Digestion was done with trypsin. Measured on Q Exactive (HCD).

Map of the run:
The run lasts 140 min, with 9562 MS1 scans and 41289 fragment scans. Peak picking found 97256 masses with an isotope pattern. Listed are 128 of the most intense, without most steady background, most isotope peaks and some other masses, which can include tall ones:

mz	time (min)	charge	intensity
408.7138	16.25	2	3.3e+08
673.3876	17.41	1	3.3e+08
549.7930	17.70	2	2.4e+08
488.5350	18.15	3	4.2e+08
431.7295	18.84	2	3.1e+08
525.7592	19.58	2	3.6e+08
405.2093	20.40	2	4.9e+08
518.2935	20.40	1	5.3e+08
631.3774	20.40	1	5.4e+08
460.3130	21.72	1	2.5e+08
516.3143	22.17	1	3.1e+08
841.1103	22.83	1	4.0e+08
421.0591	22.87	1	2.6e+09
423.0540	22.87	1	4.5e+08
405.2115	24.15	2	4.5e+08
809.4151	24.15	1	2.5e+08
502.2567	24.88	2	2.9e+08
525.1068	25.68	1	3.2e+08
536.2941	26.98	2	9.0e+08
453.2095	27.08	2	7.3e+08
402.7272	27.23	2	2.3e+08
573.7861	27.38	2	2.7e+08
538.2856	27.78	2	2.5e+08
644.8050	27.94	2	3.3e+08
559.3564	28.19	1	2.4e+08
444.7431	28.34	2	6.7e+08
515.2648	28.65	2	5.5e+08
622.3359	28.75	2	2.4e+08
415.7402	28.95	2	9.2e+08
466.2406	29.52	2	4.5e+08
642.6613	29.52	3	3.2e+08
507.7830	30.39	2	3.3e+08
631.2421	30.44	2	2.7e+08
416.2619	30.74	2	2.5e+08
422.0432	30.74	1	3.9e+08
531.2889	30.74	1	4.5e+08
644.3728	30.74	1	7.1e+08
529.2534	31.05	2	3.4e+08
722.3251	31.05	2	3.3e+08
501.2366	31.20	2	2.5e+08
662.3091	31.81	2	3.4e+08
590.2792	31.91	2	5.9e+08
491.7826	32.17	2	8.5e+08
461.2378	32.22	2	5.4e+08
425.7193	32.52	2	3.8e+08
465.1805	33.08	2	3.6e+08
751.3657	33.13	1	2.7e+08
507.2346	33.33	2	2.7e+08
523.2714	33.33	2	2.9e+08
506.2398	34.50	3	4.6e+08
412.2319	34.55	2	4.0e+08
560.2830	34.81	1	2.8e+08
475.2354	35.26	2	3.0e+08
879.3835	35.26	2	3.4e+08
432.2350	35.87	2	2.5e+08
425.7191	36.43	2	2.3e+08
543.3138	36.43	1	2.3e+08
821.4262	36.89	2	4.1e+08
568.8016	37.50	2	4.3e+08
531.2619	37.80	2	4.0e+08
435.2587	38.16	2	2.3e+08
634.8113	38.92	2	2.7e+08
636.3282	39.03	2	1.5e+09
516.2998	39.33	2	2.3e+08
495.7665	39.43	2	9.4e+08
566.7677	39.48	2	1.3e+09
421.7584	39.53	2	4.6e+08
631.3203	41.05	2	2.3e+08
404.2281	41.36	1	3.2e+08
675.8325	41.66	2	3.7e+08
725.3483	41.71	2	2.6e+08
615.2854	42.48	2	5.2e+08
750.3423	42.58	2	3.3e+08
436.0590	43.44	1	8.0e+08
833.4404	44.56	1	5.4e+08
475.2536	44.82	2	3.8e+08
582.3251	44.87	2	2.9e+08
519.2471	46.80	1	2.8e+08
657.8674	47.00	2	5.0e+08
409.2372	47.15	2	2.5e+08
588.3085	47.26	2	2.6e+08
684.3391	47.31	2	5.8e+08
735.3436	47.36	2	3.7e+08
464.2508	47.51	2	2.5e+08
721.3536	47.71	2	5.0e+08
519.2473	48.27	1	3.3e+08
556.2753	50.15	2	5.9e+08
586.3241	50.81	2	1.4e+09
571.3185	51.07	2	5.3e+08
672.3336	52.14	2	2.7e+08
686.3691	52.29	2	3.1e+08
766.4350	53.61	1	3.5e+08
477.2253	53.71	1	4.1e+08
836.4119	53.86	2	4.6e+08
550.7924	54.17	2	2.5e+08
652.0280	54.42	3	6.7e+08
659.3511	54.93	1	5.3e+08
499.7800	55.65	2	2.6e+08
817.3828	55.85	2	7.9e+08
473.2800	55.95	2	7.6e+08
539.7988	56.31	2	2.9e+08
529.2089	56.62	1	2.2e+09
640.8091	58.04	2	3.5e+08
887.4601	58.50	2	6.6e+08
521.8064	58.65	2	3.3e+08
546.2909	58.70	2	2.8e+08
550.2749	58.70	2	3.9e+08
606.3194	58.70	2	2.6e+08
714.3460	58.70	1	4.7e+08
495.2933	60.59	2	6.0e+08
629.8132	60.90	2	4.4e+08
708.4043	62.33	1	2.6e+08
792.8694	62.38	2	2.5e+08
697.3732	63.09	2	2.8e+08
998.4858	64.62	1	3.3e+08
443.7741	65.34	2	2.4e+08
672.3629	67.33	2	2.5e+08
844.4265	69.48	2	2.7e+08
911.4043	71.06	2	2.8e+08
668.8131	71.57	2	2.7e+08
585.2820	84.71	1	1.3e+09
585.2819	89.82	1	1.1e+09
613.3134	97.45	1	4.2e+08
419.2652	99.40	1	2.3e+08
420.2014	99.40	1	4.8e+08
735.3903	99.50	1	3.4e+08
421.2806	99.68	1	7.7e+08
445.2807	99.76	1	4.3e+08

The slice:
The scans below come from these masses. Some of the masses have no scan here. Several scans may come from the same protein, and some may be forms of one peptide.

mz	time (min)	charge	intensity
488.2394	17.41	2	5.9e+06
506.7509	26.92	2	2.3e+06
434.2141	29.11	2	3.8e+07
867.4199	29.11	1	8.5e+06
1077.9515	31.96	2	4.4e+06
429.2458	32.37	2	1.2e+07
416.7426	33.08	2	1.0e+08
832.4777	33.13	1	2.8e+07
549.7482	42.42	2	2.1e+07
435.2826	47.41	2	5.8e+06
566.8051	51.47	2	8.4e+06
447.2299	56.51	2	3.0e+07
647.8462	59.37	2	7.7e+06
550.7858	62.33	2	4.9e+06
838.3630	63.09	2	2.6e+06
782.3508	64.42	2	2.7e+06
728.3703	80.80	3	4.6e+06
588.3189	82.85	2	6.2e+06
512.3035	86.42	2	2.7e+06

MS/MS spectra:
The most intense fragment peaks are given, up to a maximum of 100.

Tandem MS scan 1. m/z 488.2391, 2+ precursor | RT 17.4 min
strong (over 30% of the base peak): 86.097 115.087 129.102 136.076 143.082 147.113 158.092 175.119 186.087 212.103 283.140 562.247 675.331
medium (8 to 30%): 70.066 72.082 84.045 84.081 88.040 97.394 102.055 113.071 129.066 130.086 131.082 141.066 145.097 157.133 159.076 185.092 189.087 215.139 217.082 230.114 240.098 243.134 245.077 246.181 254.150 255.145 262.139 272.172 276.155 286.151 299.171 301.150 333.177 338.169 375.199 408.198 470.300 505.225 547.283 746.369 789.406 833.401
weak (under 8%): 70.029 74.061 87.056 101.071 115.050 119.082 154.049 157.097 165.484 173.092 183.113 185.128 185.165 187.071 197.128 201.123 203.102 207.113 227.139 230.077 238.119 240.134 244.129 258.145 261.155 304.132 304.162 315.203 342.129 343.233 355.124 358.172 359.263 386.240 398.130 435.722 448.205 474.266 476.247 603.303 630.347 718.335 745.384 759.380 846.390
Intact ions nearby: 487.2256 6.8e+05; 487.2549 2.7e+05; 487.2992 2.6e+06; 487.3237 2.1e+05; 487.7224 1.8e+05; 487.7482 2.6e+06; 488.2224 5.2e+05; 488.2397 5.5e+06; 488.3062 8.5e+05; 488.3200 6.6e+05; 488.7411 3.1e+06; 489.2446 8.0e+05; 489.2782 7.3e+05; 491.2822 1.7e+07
Ranked matches:
  AASAIGGDGEK 99%
Peak assignments: immonium E-H2O at 84.045, immonium K-NH3 at 84.081, immonium L/I at 86.097, int(GG-CO) at 87.056, immonium D at 88.040, immonium E at 102.055, int(GG) at 115.050, a(2) at 115.087, y(1)-H2O at 129.102, y(1)-NH3 at 130.086, int(AS-CO) at 131.082, int(AS-H2O) at 141.066, b(2) at 143.082, y(1) at 147.113, int(AI-CO) at 157.133, int(AS) at 159.076, int(AI) at 185.128, int(GE) at 187.071, b(3)-H2O at 212.103, int(GGD) at 230.077, b(3) at 230.114, y(2)-H2O at 258.145, y(2) at 276.155, b(4)-H2O at 283.140, int(AIGG) at 299.171, b(4) at 301.150, y(3) at 333.177, y(7)++ at 338.169, y(9)-H2O++ at 408.198, y(4) at 448.205, y(5) at 505.225, y(6) at 562.247, y(7) at 675.331, y(8) at 746.369, y(9) at 833.401

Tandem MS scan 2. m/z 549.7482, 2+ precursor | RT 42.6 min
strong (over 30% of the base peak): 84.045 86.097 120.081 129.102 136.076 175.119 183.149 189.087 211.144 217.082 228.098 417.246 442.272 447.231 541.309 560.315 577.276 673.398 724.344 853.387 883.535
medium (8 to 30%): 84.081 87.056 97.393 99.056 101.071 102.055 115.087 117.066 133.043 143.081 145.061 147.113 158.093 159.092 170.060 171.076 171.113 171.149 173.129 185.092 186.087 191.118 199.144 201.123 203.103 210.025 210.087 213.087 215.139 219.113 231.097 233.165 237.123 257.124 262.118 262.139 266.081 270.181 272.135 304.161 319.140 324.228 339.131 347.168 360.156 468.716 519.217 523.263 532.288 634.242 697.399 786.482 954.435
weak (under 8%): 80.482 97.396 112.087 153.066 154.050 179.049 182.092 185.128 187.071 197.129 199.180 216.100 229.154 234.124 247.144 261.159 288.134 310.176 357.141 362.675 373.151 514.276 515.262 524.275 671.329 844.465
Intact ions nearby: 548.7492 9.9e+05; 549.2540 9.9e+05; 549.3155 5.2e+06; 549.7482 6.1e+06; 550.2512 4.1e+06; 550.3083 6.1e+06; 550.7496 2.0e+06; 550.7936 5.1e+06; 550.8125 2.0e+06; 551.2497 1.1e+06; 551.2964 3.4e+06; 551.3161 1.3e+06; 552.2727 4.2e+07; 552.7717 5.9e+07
Ranked matches:
  GSTEFC(cam)IER 99%
Peak assignments: immonium E-H2O at 84.045, immonium L/I at 86.097, immonium E at 102.055, immonium R-NH3 at 112.087, a(2) at 117.066, immonium F at 120.081, immonium C(cam) at 133.043, b(2) at 145.061, y(1)-NH3 at 158.093, y(1) at 175.119, b(3)-H2O at 228.098, y(2) at 304.161, b(4)-H2O at 357.141, y(5)++ at 362.675, y(3) at 417.246, y(7)-H2O++ at 468.716, y(4) at 577.276, y(5) at 724.344, y(6) at 853.387, y(7) at 954.435

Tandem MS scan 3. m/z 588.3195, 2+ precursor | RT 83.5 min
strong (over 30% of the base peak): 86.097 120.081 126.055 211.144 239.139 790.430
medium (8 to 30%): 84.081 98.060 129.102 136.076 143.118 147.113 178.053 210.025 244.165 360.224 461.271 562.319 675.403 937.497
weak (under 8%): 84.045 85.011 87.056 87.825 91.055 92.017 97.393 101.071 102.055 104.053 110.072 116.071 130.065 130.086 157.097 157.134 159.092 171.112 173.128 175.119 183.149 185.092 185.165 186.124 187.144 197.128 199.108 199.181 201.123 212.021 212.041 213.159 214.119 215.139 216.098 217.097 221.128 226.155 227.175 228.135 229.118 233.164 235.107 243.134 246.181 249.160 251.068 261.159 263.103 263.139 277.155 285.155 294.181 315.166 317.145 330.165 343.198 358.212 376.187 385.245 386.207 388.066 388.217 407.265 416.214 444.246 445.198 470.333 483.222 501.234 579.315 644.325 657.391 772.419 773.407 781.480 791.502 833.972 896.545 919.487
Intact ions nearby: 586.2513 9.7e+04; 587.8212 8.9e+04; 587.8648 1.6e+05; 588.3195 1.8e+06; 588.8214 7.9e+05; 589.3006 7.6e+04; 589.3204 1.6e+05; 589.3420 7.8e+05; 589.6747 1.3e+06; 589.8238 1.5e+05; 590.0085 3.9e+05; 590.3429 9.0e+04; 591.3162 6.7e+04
Ranked matches:
  TRQDLTNSLK 65%
  something else 35%
Peak assignments: immonium Q-NH3 at 84.045, immonium K-NH3 at 84.081, immonium L/I at 86.097, immonium N at 87.056, immonium Q at 101.071, y(1)-H2O at 129.102, y(1)-NH3 at 130.086, y(1) at 147.113, int(NSL) at 315.166, int(DLT) at 330.165, int(LTNS) at 416.214, y(4)-NH3 at 444.246, y(4) at 461.271, y(5) at 562.319, prec-H2O++ at 579.315, y(6)-H2O at 657.391, y(6) at 675.403, y(7)-H2O at 772.419, y(7)-NH3 at 773.407, y(7) at 790.430

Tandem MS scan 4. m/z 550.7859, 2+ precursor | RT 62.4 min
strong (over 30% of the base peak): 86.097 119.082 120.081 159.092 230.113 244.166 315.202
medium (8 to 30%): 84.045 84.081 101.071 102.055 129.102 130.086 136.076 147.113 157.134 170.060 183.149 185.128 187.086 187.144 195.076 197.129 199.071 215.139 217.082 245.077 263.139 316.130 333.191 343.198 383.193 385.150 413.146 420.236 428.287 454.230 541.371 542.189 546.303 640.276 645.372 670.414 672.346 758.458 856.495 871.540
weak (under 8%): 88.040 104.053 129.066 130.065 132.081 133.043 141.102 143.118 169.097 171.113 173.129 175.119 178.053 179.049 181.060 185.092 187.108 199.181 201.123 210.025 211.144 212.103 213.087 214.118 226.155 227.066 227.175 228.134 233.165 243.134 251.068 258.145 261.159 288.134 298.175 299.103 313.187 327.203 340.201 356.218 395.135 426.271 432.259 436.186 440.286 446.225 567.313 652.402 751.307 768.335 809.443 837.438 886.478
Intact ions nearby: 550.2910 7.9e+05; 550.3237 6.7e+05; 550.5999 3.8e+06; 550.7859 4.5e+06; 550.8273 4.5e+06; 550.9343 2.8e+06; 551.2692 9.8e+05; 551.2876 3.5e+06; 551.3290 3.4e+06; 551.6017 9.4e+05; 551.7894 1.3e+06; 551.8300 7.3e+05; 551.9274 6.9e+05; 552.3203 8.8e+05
Ranked matches:
  EDWELLAPK 99%
Peak assignments: immonium E-H2O at 84.045, immonium K-NH3 at 84.081, immonium L/I at 86.097, immonium D at 88.040, a(1) at 102.055, y(1)-H2O at 129.102, y(1)-NH3 at 130.086, y(1) at 147.113, immonium W at 159.092, a(2) at 217.082, y(2)-H2O at 226.155, b(2)-H2O at 227.066, y(2) at 244.166, b(2) at 245.077, y(3)-NH3 at 298.175, y(3) at 315.202, int(ELL) at 356.218, b(3)-H2O at 413.146, y(7)-NH3++ at 420.236, y(4) at 428.287, y(5) at 541.371, b(4)-H2O at 542.189, y(6)-H2O at 652.402, y(6) at 670.414, y(7) at 856.495
Likely interfering peptide: TQILVNVWK (2+, m/z 550.83): b(2) at 230.113, y(2) at 333.191, b(3) at 343.198, y(3) at 432.259, y(4) at 546.303, y(5) at 645.372, y(6) at 758.458, y(7) at 871.540

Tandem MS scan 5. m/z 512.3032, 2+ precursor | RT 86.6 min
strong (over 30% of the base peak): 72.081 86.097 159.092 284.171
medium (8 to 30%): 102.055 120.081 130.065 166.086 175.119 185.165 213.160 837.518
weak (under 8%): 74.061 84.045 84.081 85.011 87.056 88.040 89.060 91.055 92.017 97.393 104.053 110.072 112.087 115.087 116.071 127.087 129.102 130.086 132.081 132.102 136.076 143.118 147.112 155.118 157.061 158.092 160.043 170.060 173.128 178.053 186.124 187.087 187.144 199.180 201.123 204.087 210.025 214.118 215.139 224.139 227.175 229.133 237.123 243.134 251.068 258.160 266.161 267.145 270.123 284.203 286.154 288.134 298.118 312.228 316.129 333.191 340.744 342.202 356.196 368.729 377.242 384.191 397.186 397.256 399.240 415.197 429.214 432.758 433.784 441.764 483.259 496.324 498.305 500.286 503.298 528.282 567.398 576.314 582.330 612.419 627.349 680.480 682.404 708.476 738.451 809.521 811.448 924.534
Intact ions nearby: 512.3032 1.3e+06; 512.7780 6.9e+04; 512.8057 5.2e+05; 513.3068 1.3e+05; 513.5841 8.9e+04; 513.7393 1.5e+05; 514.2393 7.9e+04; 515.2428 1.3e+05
Ranked matches:
  VLEREHLK 40%
  VLERELHK 20%
  something else 40%
Two adjacent residues could be the other way round.
Peak assignments (first sequence): immonium V at 72.081, immonium E-H2O at 84.045, immonium K-NH3 at 84.081, immonium L/I at 86.097, immonium E at 102.055, immonium H at 110.072, immonium R-NH3 at 112.087, y(1)-H2O at 129.102, y(1)-NH3 at 130.086, y(1) at 147.112, a(2) at 185.165, b(2) at 213.160, y(5)-NH3++ at 333.191, b(3) at 342.202, int(ERE-H2O) at 397.186, y(3) at 397.256, int(ERE) at 415.197, b(4) at 498.305, prec-H2O++ at 503.298, int(LERE) at 528.282, b(5) at 627.349, y(5) at 682.404, y(6) at 811.448, y(7) at 924.534

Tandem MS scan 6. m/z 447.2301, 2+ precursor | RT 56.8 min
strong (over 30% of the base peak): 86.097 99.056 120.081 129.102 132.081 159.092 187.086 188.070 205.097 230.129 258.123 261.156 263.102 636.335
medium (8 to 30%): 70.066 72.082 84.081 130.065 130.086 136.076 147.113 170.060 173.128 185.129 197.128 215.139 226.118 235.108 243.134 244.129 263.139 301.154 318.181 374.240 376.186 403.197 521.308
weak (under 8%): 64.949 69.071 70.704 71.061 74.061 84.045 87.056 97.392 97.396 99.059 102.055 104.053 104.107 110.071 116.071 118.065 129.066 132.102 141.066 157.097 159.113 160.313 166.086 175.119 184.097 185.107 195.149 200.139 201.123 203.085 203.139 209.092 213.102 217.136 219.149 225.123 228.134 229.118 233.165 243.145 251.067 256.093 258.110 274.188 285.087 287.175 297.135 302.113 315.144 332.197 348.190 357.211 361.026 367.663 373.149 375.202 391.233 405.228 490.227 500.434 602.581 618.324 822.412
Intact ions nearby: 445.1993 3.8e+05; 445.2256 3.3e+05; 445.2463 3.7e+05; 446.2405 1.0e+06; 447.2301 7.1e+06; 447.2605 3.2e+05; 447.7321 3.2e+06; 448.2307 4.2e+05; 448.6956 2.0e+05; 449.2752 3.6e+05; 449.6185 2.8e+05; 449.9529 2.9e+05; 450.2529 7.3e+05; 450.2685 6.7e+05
Ranked matches: no reliable match

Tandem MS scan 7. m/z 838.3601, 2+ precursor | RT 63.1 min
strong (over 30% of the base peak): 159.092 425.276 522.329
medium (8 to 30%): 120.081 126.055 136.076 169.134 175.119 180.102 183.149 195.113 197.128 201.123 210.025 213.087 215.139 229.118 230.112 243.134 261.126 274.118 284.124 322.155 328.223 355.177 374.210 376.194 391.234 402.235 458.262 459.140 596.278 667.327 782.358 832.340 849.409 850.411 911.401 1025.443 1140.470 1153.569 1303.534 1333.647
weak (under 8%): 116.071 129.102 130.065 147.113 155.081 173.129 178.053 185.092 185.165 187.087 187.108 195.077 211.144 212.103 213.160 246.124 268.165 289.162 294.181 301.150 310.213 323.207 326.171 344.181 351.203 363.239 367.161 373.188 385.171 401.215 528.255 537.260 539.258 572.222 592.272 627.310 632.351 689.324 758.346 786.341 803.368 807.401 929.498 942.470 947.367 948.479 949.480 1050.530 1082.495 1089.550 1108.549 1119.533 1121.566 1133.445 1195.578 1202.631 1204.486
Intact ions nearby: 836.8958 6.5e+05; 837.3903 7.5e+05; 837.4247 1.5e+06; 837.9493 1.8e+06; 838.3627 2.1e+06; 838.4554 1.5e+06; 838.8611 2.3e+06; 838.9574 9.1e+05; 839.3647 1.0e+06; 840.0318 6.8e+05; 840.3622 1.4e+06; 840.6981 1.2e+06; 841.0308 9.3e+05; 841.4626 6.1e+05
Ranked matches:
  VSWYDNEWGYSNR 99%
Peak assignments: immonium Y at 136.076, immonium W at 159.092, y(1) at 175.119, b(2) at 187.108, y(2) at 289.162, b(3)-H2O at 355.177, b(3) at 373.188, y(3) at 376.194, y(4) at 539.258, y(5) at 596.278, y(6) at 782.358, y(7) at 911.401, y(8) at 1025.443, y(9) at 1140.470, y(10) at 1303.534

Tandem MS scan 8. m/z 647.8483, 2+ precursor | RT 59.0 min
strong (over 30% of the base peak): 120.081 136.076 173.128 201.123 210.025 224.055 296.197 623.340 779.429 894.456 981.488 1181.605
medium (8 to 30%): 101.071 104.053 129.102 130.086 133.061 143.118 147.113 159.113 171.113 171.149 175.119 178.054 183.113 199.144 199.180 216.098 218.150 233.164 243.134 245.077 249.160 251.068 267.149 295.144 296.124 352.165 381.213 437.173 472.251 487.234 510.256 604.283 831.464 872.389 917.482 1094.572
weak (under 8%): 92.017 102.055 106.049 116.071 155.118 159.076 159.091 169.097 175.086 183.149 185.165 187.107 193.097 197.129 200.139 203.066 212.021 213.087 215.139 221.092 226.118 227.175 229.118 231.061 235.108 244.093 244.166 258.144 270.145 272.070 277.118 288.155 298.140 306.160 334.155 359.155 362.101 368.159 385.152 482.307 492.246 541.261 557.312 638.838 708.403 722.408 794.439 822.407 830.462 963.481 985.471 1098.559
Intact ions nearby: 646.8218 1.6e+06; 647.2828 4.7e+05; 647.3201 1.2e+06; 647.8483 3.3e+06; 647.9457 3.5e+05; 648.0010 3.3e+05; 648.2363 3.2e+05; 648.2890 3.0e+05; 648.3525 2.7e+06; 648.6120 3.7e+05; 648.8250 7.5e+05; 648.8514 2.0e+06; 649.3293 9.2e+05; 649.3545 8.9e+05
Ranked matches:
  ISLSDGVIEYAK 99%
Peak assignments: immonium E at 102.055, y(1)-H2O at 129.102, y(1)-NH3 at 130.086, immonium Y at 136.076, y(1) at 147.113, a(2) at 173.128, b(2)-H2O at 183.113, y(2)-H2O at 200.139, b(2) at 201.123, int(SD) at 203.066, int(IE-CO) at 215.139, y(2) at 218.150, int(YA) at 235.108, int(IE) at 243.134, int(SLS-H2O) at 270.145, int(SLS) at 288.155, b(3)-H2O at 296.197, int(SDGV) at 359.155, y(3) at 381.213, y(4)-H2O at 492.246, y(4) at 510.256, y(5) at 623.340, prec-H2O++ at 638.838, y(6) at 722.408, y(7) at 779.429, y(8) at 894.456, y(9)-H2O at 963.481, y(9) at 981.488, y(10) at 1094.572, y(11) at 1181.605

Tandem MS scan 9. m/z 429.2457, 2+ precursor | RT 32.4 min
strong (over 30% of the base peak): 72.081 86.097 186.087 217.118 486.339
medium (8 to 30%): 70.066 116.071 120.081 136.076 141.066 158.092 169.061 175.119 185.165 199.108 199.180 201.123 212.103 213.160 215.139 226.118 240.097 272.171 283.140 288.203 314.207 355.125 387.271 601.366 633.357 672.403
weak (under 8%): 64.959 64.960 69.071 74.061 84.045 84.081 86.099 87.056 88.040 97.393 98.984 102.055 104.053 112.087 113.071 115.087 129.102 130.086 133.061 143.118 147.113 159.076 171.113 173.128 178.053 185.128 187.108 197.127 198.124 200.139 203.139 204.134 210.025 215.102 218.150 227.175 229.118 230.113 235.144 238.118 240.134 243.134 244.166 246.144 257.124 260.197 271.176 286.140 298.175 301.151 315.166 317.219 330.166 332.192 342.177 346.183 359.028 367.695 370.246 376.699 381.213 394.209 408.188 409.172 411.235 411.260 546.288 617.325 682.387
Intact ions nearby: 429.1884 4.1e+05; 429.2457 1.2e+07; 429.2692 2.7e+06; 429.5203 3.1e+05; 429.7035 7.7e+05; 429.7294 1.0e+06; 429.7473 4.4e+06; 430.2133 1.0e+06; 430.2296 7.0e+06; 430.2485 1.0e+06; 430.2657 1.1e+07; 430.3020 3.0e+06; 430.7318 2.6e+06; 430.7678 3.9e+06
Ranked matches:
  ANADVVLR 99%
Peak assignments: immonium V at 72.081, immonium L/I at 86.097, immonium N at 87.056, immonium D at 88.040, immonium R-NH3 at 112.087, a(2) at 158.092, b(2)-NH3 at 169.061, y(1) at 175.119, int(VL-CO) at 185.165, b(2) at 186.087, int(DV-CO) at 187.108, int(VL) at 213.160, int(DV) at 215.102, b(3)-NH3 at 240.097, b(3) at 257.124, y(2)-NH3 at 271.176, int(ADV) at 286.140, y(2) at 288.203, b(4)-NH3 at 355.125, y(3)-NH3 at 370.246, y(3) at 387.271, y(4) at 486.339, y(5) at 601.366, y(6) at 672.403

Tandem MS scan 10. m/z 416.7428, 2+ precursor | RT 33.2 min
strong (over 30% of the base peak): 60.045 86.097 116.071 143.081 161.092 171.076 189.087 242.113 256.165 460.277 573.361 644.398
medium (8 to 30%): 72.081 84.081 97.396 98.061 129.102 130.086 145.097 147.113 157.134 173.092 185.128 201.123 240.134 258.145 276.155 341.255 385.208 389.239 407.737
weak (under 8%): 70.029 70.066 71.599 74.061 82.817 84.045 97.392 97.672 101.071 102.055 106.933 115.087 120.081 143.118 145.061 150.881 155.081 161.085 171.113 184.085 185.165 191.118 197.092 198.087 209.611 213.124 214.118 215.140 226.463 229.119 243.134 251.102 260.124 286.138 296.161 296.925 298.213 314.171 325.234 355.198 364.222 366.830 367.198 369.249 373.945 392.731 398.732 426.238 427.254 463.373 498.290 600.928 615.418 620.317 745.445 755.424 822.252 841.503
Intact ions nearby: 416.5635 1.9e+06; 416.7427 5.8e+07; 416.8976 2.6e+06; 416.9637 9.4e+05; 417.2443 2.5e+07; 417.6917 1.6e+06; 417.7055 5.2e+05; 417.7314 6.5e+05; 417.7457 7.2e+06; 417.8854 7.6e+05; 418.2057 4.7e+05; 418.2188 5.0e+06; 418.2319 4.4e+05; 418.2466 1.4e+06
Ranked matches:
  STALALEK 98%
Peak assignments: a(1) at 60.045, immonium T at 74.061, immonium E-H2O at 84.045, immonium K-NH3 at 84.081, immonium L/I at 86.097, immonium E at 102.055, y(1)-H2O at 129.102, y(1)-NH3 at 130.086, int(TA-CO) at 145.097, y(1) at 147.113, int(TA-H2O) at 155.081, int(AL-CO) at 157.134, a(2) at 161.092, b(2)-H2O at 171.076, int(TA) at 173.092, int(AL) at 185.128, b(2) at 189.087, int(LE-CO) at 215.140, b(3)-H2O at 242.113, int(LE) at 243.134, int(ALA) at 256.165, y(2)-H2O at 258.145, b(3) at 260.124, y(2) at 276.155, int(ALE-H2O) at 296.161, int(LAL) at 298.213, int(ALE) at 314.171, b(4)-H2O at 355.198, y(7)-H2O++ at 364.222, int(ALAL) at 369.249, y(3) at 389.239, prec-H2O++ at 407.737, b(5)-H2O at 426.238, int(LALE) at 427.254, y(4) at 460.277, y(5) at 573.361, y(6) at 644.398, y(7) at 745.445

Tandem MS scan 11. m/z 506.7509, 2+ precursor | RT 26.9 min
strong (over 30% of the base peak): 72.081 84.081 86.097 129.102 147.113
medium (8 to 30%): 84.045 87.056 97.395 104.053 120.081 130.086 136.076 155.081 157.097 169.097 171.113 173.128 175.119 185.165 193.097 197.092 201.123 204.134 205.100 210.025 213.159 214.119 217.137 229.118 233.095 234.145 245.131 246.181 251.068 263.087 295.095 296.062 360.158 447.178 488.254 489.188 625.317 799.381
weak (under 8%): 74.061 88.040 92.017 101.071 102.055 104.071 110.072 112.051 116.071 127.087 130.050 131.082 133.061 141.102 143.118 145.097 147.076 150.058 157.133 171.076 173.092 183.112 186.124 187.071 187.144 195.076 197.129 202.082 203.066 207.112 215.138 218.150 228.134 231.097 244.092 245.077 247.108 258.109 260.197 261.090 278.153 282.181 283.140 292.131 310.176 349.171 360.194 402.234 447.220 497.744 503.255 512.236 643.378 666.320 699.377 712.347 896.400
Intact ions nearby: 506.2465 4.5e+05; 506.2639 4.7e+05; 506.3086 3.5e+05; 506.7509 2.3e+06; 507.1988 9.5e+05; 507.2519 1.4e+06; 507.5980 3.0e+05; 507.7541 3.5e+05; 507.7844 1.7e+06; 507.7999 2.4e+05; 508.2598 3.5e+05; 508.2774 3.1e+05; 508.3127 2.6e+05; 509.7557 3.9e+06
Ranked matches:
  VNSSIYDSK 99%
Peak assignments: immonium V at 72.081, immonium K-NH3 at 84.081, immonium L/I at 86.097, immonium N at 87.056, immonium D at 88.040, y(1)-H2O at 129.102, y(1)-NH3 at 130.086, immonium Y at 136.076, y(1) at 147.113, a(2) at 186.124, b(2)-NH3 at 197.092, b(2) at 214.119, y(2) at 234.145, b(3)-H2O at 283.140, y(3) at 349.171, prec-H2O++ at 497.744, y(4) at 512.236, y(5) at 625.317, y(6) at 712.347, y(7) at 799.381, y(8)-NH3 at 896.400

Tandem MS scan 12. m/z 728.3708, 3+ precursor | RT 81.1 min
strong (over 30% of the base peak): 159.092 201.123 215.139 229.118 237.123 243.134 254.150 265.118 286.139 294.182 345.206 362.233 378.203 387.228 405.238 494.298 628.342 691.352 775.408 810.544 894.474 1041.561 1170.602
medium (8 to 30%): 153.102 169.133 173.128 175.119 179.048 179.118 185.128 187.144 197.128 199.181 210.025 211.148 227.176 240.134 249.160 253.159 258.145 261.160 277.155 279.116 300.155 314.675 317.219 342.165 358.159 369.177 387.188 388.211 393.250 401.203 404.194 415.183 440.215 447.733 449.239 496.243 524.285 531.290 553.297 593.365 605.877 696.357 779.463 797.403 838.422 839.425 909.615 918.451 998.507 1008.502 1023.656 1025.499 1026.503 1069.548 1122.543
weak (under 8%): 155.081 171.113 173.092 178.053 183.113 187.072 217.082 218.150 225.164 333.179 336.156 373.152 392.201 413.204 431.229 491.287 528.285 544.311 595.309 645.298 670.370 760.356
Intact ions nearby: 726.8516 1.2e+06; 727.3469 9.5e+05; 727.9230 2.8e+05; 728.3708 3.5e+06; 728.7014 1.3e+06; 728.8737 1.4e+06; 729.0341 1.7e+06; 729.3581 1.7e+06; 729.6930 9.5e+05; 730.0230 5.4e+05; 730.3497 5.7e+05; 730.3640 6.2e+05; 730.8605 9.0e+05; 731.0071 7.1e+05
Ranked matches:
  ASVE(me)GLVDYLNNPTTYDGLK 30%
  ASVEGLVD(me)YLNNPTTYDGLK 5%
  something else 65%
Same sequence; the site is what is uncertain.
Peak assignments (first sequence): b(3)-H2O at 240.134, b(3) at 258.145, y(3) at 317.219, b(4) at 401.203, b(5)-H2O at 440.215, y(8)++ at 447.733, y(9)-NH3++ at 496.243, b(6)-H2O at 553.297, y(5) at 595.309, y(6) at 696.357, y(7) at 797.403, y(9) at 1008.502, y(10) at 1122.543

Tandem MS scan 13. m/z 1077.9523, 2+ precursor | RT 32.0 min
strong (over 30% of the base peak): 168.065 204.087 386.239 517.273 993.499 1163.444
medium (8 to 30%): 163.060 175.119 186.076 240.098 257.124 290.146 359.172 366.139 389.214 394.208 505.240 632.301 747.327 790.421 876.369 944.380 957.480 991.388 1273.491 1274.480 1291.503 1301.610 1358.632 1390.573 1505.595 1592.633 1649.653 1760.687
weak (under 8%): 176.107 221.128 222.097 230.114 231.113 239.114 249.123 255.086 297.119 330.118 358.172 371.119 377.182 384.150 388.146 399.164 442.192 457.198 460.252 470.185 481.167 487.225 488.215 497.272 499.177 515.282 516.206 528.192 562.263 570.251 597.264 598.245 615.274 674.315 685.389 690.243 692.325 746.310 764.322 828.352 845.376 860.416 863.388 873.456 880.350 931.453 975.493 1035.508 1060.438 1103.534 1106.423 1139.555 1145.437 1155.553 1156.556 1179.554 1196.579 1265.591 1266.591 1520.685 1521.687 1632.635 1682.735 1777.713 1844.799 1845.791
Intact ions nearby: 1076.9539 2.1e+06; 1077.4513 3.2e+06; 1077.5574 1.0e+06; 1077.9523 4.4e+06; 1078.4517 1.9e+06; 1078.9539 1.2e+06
Ranked matches:
  FTQQGSDVQGDDEDDGAVDR at M+1 99%
Peak assignments: y(1) at 175.119, a(2) at 221.128, int(TQ) at 230.114, b(2)-H2O at 231.113, b(2) at 249.123, int(QQ) at 257.124, y(2) at 290.146, int(TQQ) at 358.172, b(3)-H2O at 359.172, b(3) at 377.182, int(QGSD) at 388.146, y(3) at 389.214, y(4) at 460.252, b(4)-H2O at 487.225, b(4)-NH3 at 488.215, b(4) at 505.240, y(5) at 517.273, b(5) at 562.263, y(6)-NH3 at 615.274, y(6) at 632.301, b(7)-H2O at 746.310, y(7) at 747.327, b(7) at 764.322, b(8)-H2O at 845.376, b(8) at 863.388, y(8) at 876.369, y(17)-H2O++ at 880.350, y(18)-H2O++ at 944.380, y(9) at 991.388, y(10) at 1106.423, y(11)-H2O at 1145.437, y(11) at 1163.444, y(12)-H2O at 1273.491, y(12)-NH3 at 1274.480, y(12) at 1291.503, y(13) at 1390.573, y(14) at 1505.595, y(15) at 1592.633, y(16)-NH3 at 1632.635, y(16) at 1649.653, y(17)-NH3 at 1760.687, y(17) at 1777.713

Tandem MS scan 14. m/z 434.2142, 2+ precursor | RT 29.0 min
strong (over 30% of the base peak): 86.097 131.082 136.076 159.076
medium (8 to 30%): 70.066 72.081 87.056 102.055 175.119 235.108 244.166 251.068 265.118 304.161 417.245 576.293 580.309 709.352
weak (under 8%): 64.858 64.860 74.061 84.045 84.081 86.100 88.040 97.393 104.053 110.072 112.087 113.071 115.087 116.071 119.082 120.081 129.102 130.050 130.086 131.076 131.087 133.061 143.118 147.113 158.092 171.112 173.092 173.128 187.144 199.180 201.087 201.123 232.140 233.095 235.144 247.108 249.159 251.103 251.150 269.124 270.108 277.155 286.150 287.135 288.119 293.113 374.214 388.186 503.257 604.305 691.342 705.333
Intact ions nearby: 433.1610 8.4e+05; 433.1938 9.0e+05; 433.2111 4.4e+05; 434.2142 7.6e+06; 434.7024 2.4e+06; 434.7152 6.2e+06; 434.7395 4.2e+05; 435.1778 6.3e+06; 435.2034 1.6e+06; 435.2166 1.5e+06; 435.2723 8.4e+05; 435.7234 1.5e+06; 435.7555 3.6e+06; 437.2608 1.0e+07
Ranked matches:
  SAEYLER 98%
Peak assignments: immonium E-H2O at 84.045, immonium L/I at 86.097, immonium E at 102.055, immonium R-NH3 at 112.087, a(2) at 131.082, immonium Y at 136.076, y(1)-NH3 at 158.092, b(2) at 159.076, int(AE-CO) at 173.092, y(1) at 175.119, int(AE) at 201.087, int(YL-CO) at 249.159, int(EY-CO) at 265.118, b(3)-H2O at 270.108, int(YL) at 277.155, y(2)-H2O at 286.150, y(2)-NH3 at 287.135, b(3) at 288.119, int(EY) at 293.113, y(2) at 304.161, y(3) at 417.245, y(4) at 580.309, y(5)-H2O at 691.342, y(5) at 709.352

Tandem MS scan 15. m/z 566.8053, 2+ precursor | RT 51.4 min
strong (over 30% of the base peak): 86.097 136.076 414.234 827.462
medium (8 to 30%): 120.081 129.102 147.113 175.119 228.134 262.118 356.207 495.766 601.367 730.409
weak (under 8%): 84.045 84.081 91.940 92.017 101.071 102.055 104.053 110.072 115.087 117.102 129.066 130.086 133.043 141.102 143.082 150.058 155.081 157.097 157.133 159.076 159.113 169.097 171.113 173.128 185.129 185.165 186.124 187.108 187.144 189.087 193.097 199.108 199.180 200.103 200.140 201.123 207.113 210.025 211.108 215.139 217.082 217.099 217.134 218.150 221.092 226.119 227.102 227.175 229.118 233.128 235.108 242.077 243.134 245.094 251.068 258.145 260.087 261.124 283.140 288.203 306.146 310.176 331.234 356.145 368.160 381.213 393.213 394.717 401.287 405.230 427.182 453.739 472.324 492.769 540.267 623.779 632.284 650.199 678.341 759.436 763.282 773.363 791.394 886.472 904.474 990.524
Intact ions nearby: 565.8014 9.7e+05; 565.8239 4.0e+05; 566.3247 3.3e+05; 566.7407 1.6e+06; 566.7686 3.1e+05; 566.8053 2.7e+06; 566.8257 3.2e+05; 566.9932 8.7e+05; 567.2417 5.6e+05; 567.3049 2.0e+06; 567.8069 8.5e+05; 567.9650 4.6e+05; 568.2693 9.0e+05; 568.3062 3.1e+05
Ranked matches:
  AAYPEEALIR 99%
Peak assignments: immonium E-H2O at 84.045, immonium L/I at 86.097, immonium E at 102.055, a(2) at 115.087, immonium Y at 136.076, b(2) at 143.082, int(AL-CO) at 157.133, y(1) at 175.119, int(AL) at 185.129, int(PE-CO) at 199.108, int(LI-CO) at 199.180, int(AY-CO) at 207.113, int(PE) at 227.102, int(LI) at 227.175, int(YP-CO) at 233.128, int(AY) at 235.108, int(YP) at 261.124, y(2) at 288.203, b(3) at 306.146, int(PEE) at 356.145, y(3) at 401.287, y(7)-H2O++ at 405.230, y(7)++ at 414.234, int(PEEA) at 427.182, y(4) at 472.324, y(8)++ at 495.766, int(PEEAL) at 540.267, y(5) at 601.367, y(6) at 730.409, y(7) at 827.462, y(8) at 990.524

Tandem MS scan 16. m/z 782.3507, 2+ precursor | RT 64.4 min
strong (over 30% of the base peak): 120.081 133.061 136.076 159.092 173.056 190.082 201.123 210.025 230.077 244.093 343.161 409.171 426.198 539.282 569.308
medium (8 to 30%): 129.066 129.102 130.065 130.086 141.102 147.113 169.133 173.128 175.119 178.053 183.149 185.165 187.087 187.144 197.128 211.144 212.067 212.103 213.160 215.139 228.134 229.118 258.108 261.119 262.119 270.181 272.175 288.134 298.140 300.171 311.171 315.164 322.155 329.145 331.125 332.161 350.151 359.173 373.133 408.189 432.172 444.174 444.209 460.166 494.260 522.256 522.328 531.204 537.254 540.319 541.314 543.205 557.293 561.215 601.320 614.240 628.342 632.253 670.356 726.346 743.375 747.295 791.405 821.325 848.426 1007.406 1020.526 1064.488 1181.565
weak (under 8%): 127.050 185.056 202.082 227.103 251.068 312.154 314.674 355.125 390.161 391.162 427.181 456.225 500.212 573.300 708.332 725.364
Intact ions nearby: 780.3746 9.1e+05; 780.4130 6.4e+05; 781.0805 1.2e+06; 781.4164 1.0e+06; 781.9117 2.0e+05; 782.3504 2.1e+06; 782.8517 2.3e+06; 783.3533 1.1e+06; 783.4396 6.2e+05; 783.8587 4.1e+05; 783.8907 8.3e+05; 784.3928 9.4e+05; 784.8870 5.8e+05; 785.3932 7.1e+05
Ranked matches:
  DNLTLWTSDQEGGQ 99%
Peak assignments: y(1)-H2O at 129.066, immonium W at 159.092, a(2) at 202.082, b(2)-H2O at 212.067, b(2) at 230.077, y(3)-NH3 at 244.093, y(3) at 261.119, a(3) at 315.164, int(SDQ) at 331.125, b(3) at 343.161, y(4)-NH3 at 373.133, y(4) at 390.161, b(4)-H2O at 426.198, b(4)-NH3 at 427.181, int(TSDQ) at 432.172, b(4) at 444.209, int(SDQE) at 460.166, y(5)-H2O at 500.212, b(5)-H2O at 539.282, b(5) at 557.293, b(6)-H2O at 725.364, b(6)-NH3 at 726.346, b(6) at 743.375, y(8) at 821.325, y(9) at 1007.406

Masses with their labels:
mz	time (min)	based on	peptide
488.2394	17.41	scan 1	AASAIGGDGEK
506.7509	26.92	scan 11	VNSSIYDSK
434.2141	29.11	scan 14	SAEYLER
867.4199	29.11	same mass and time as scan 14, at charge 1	SAEYLER
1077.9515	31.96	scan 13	FTQQGSDVQGDDEDDGAVDR at M+1
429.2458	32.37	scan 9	ANADVVLR
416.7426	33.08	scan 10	STALALEK
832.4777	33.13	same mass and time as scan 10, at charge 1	STALALEK
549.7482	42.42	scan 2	GSTEFC(cam)IER
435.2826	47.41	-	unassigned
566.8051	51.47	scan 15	AAYPEEALIR
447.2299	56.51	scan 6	unassigned
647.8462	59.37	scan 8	ISLSDGVIEYAK
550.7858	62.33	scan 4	EDWELLAPK
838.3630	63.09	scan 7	VSWYDNEWGYSNR
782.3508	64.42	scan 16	DNLTLWTSDQEGGQ
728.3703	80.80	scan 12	ASVE(me)GLVDYLNNPTTYDGLK (only a guess)
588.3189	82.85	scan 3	TRQDLTNSLK (uncertain)
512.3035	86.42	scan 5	VLEREHLK (only a guess)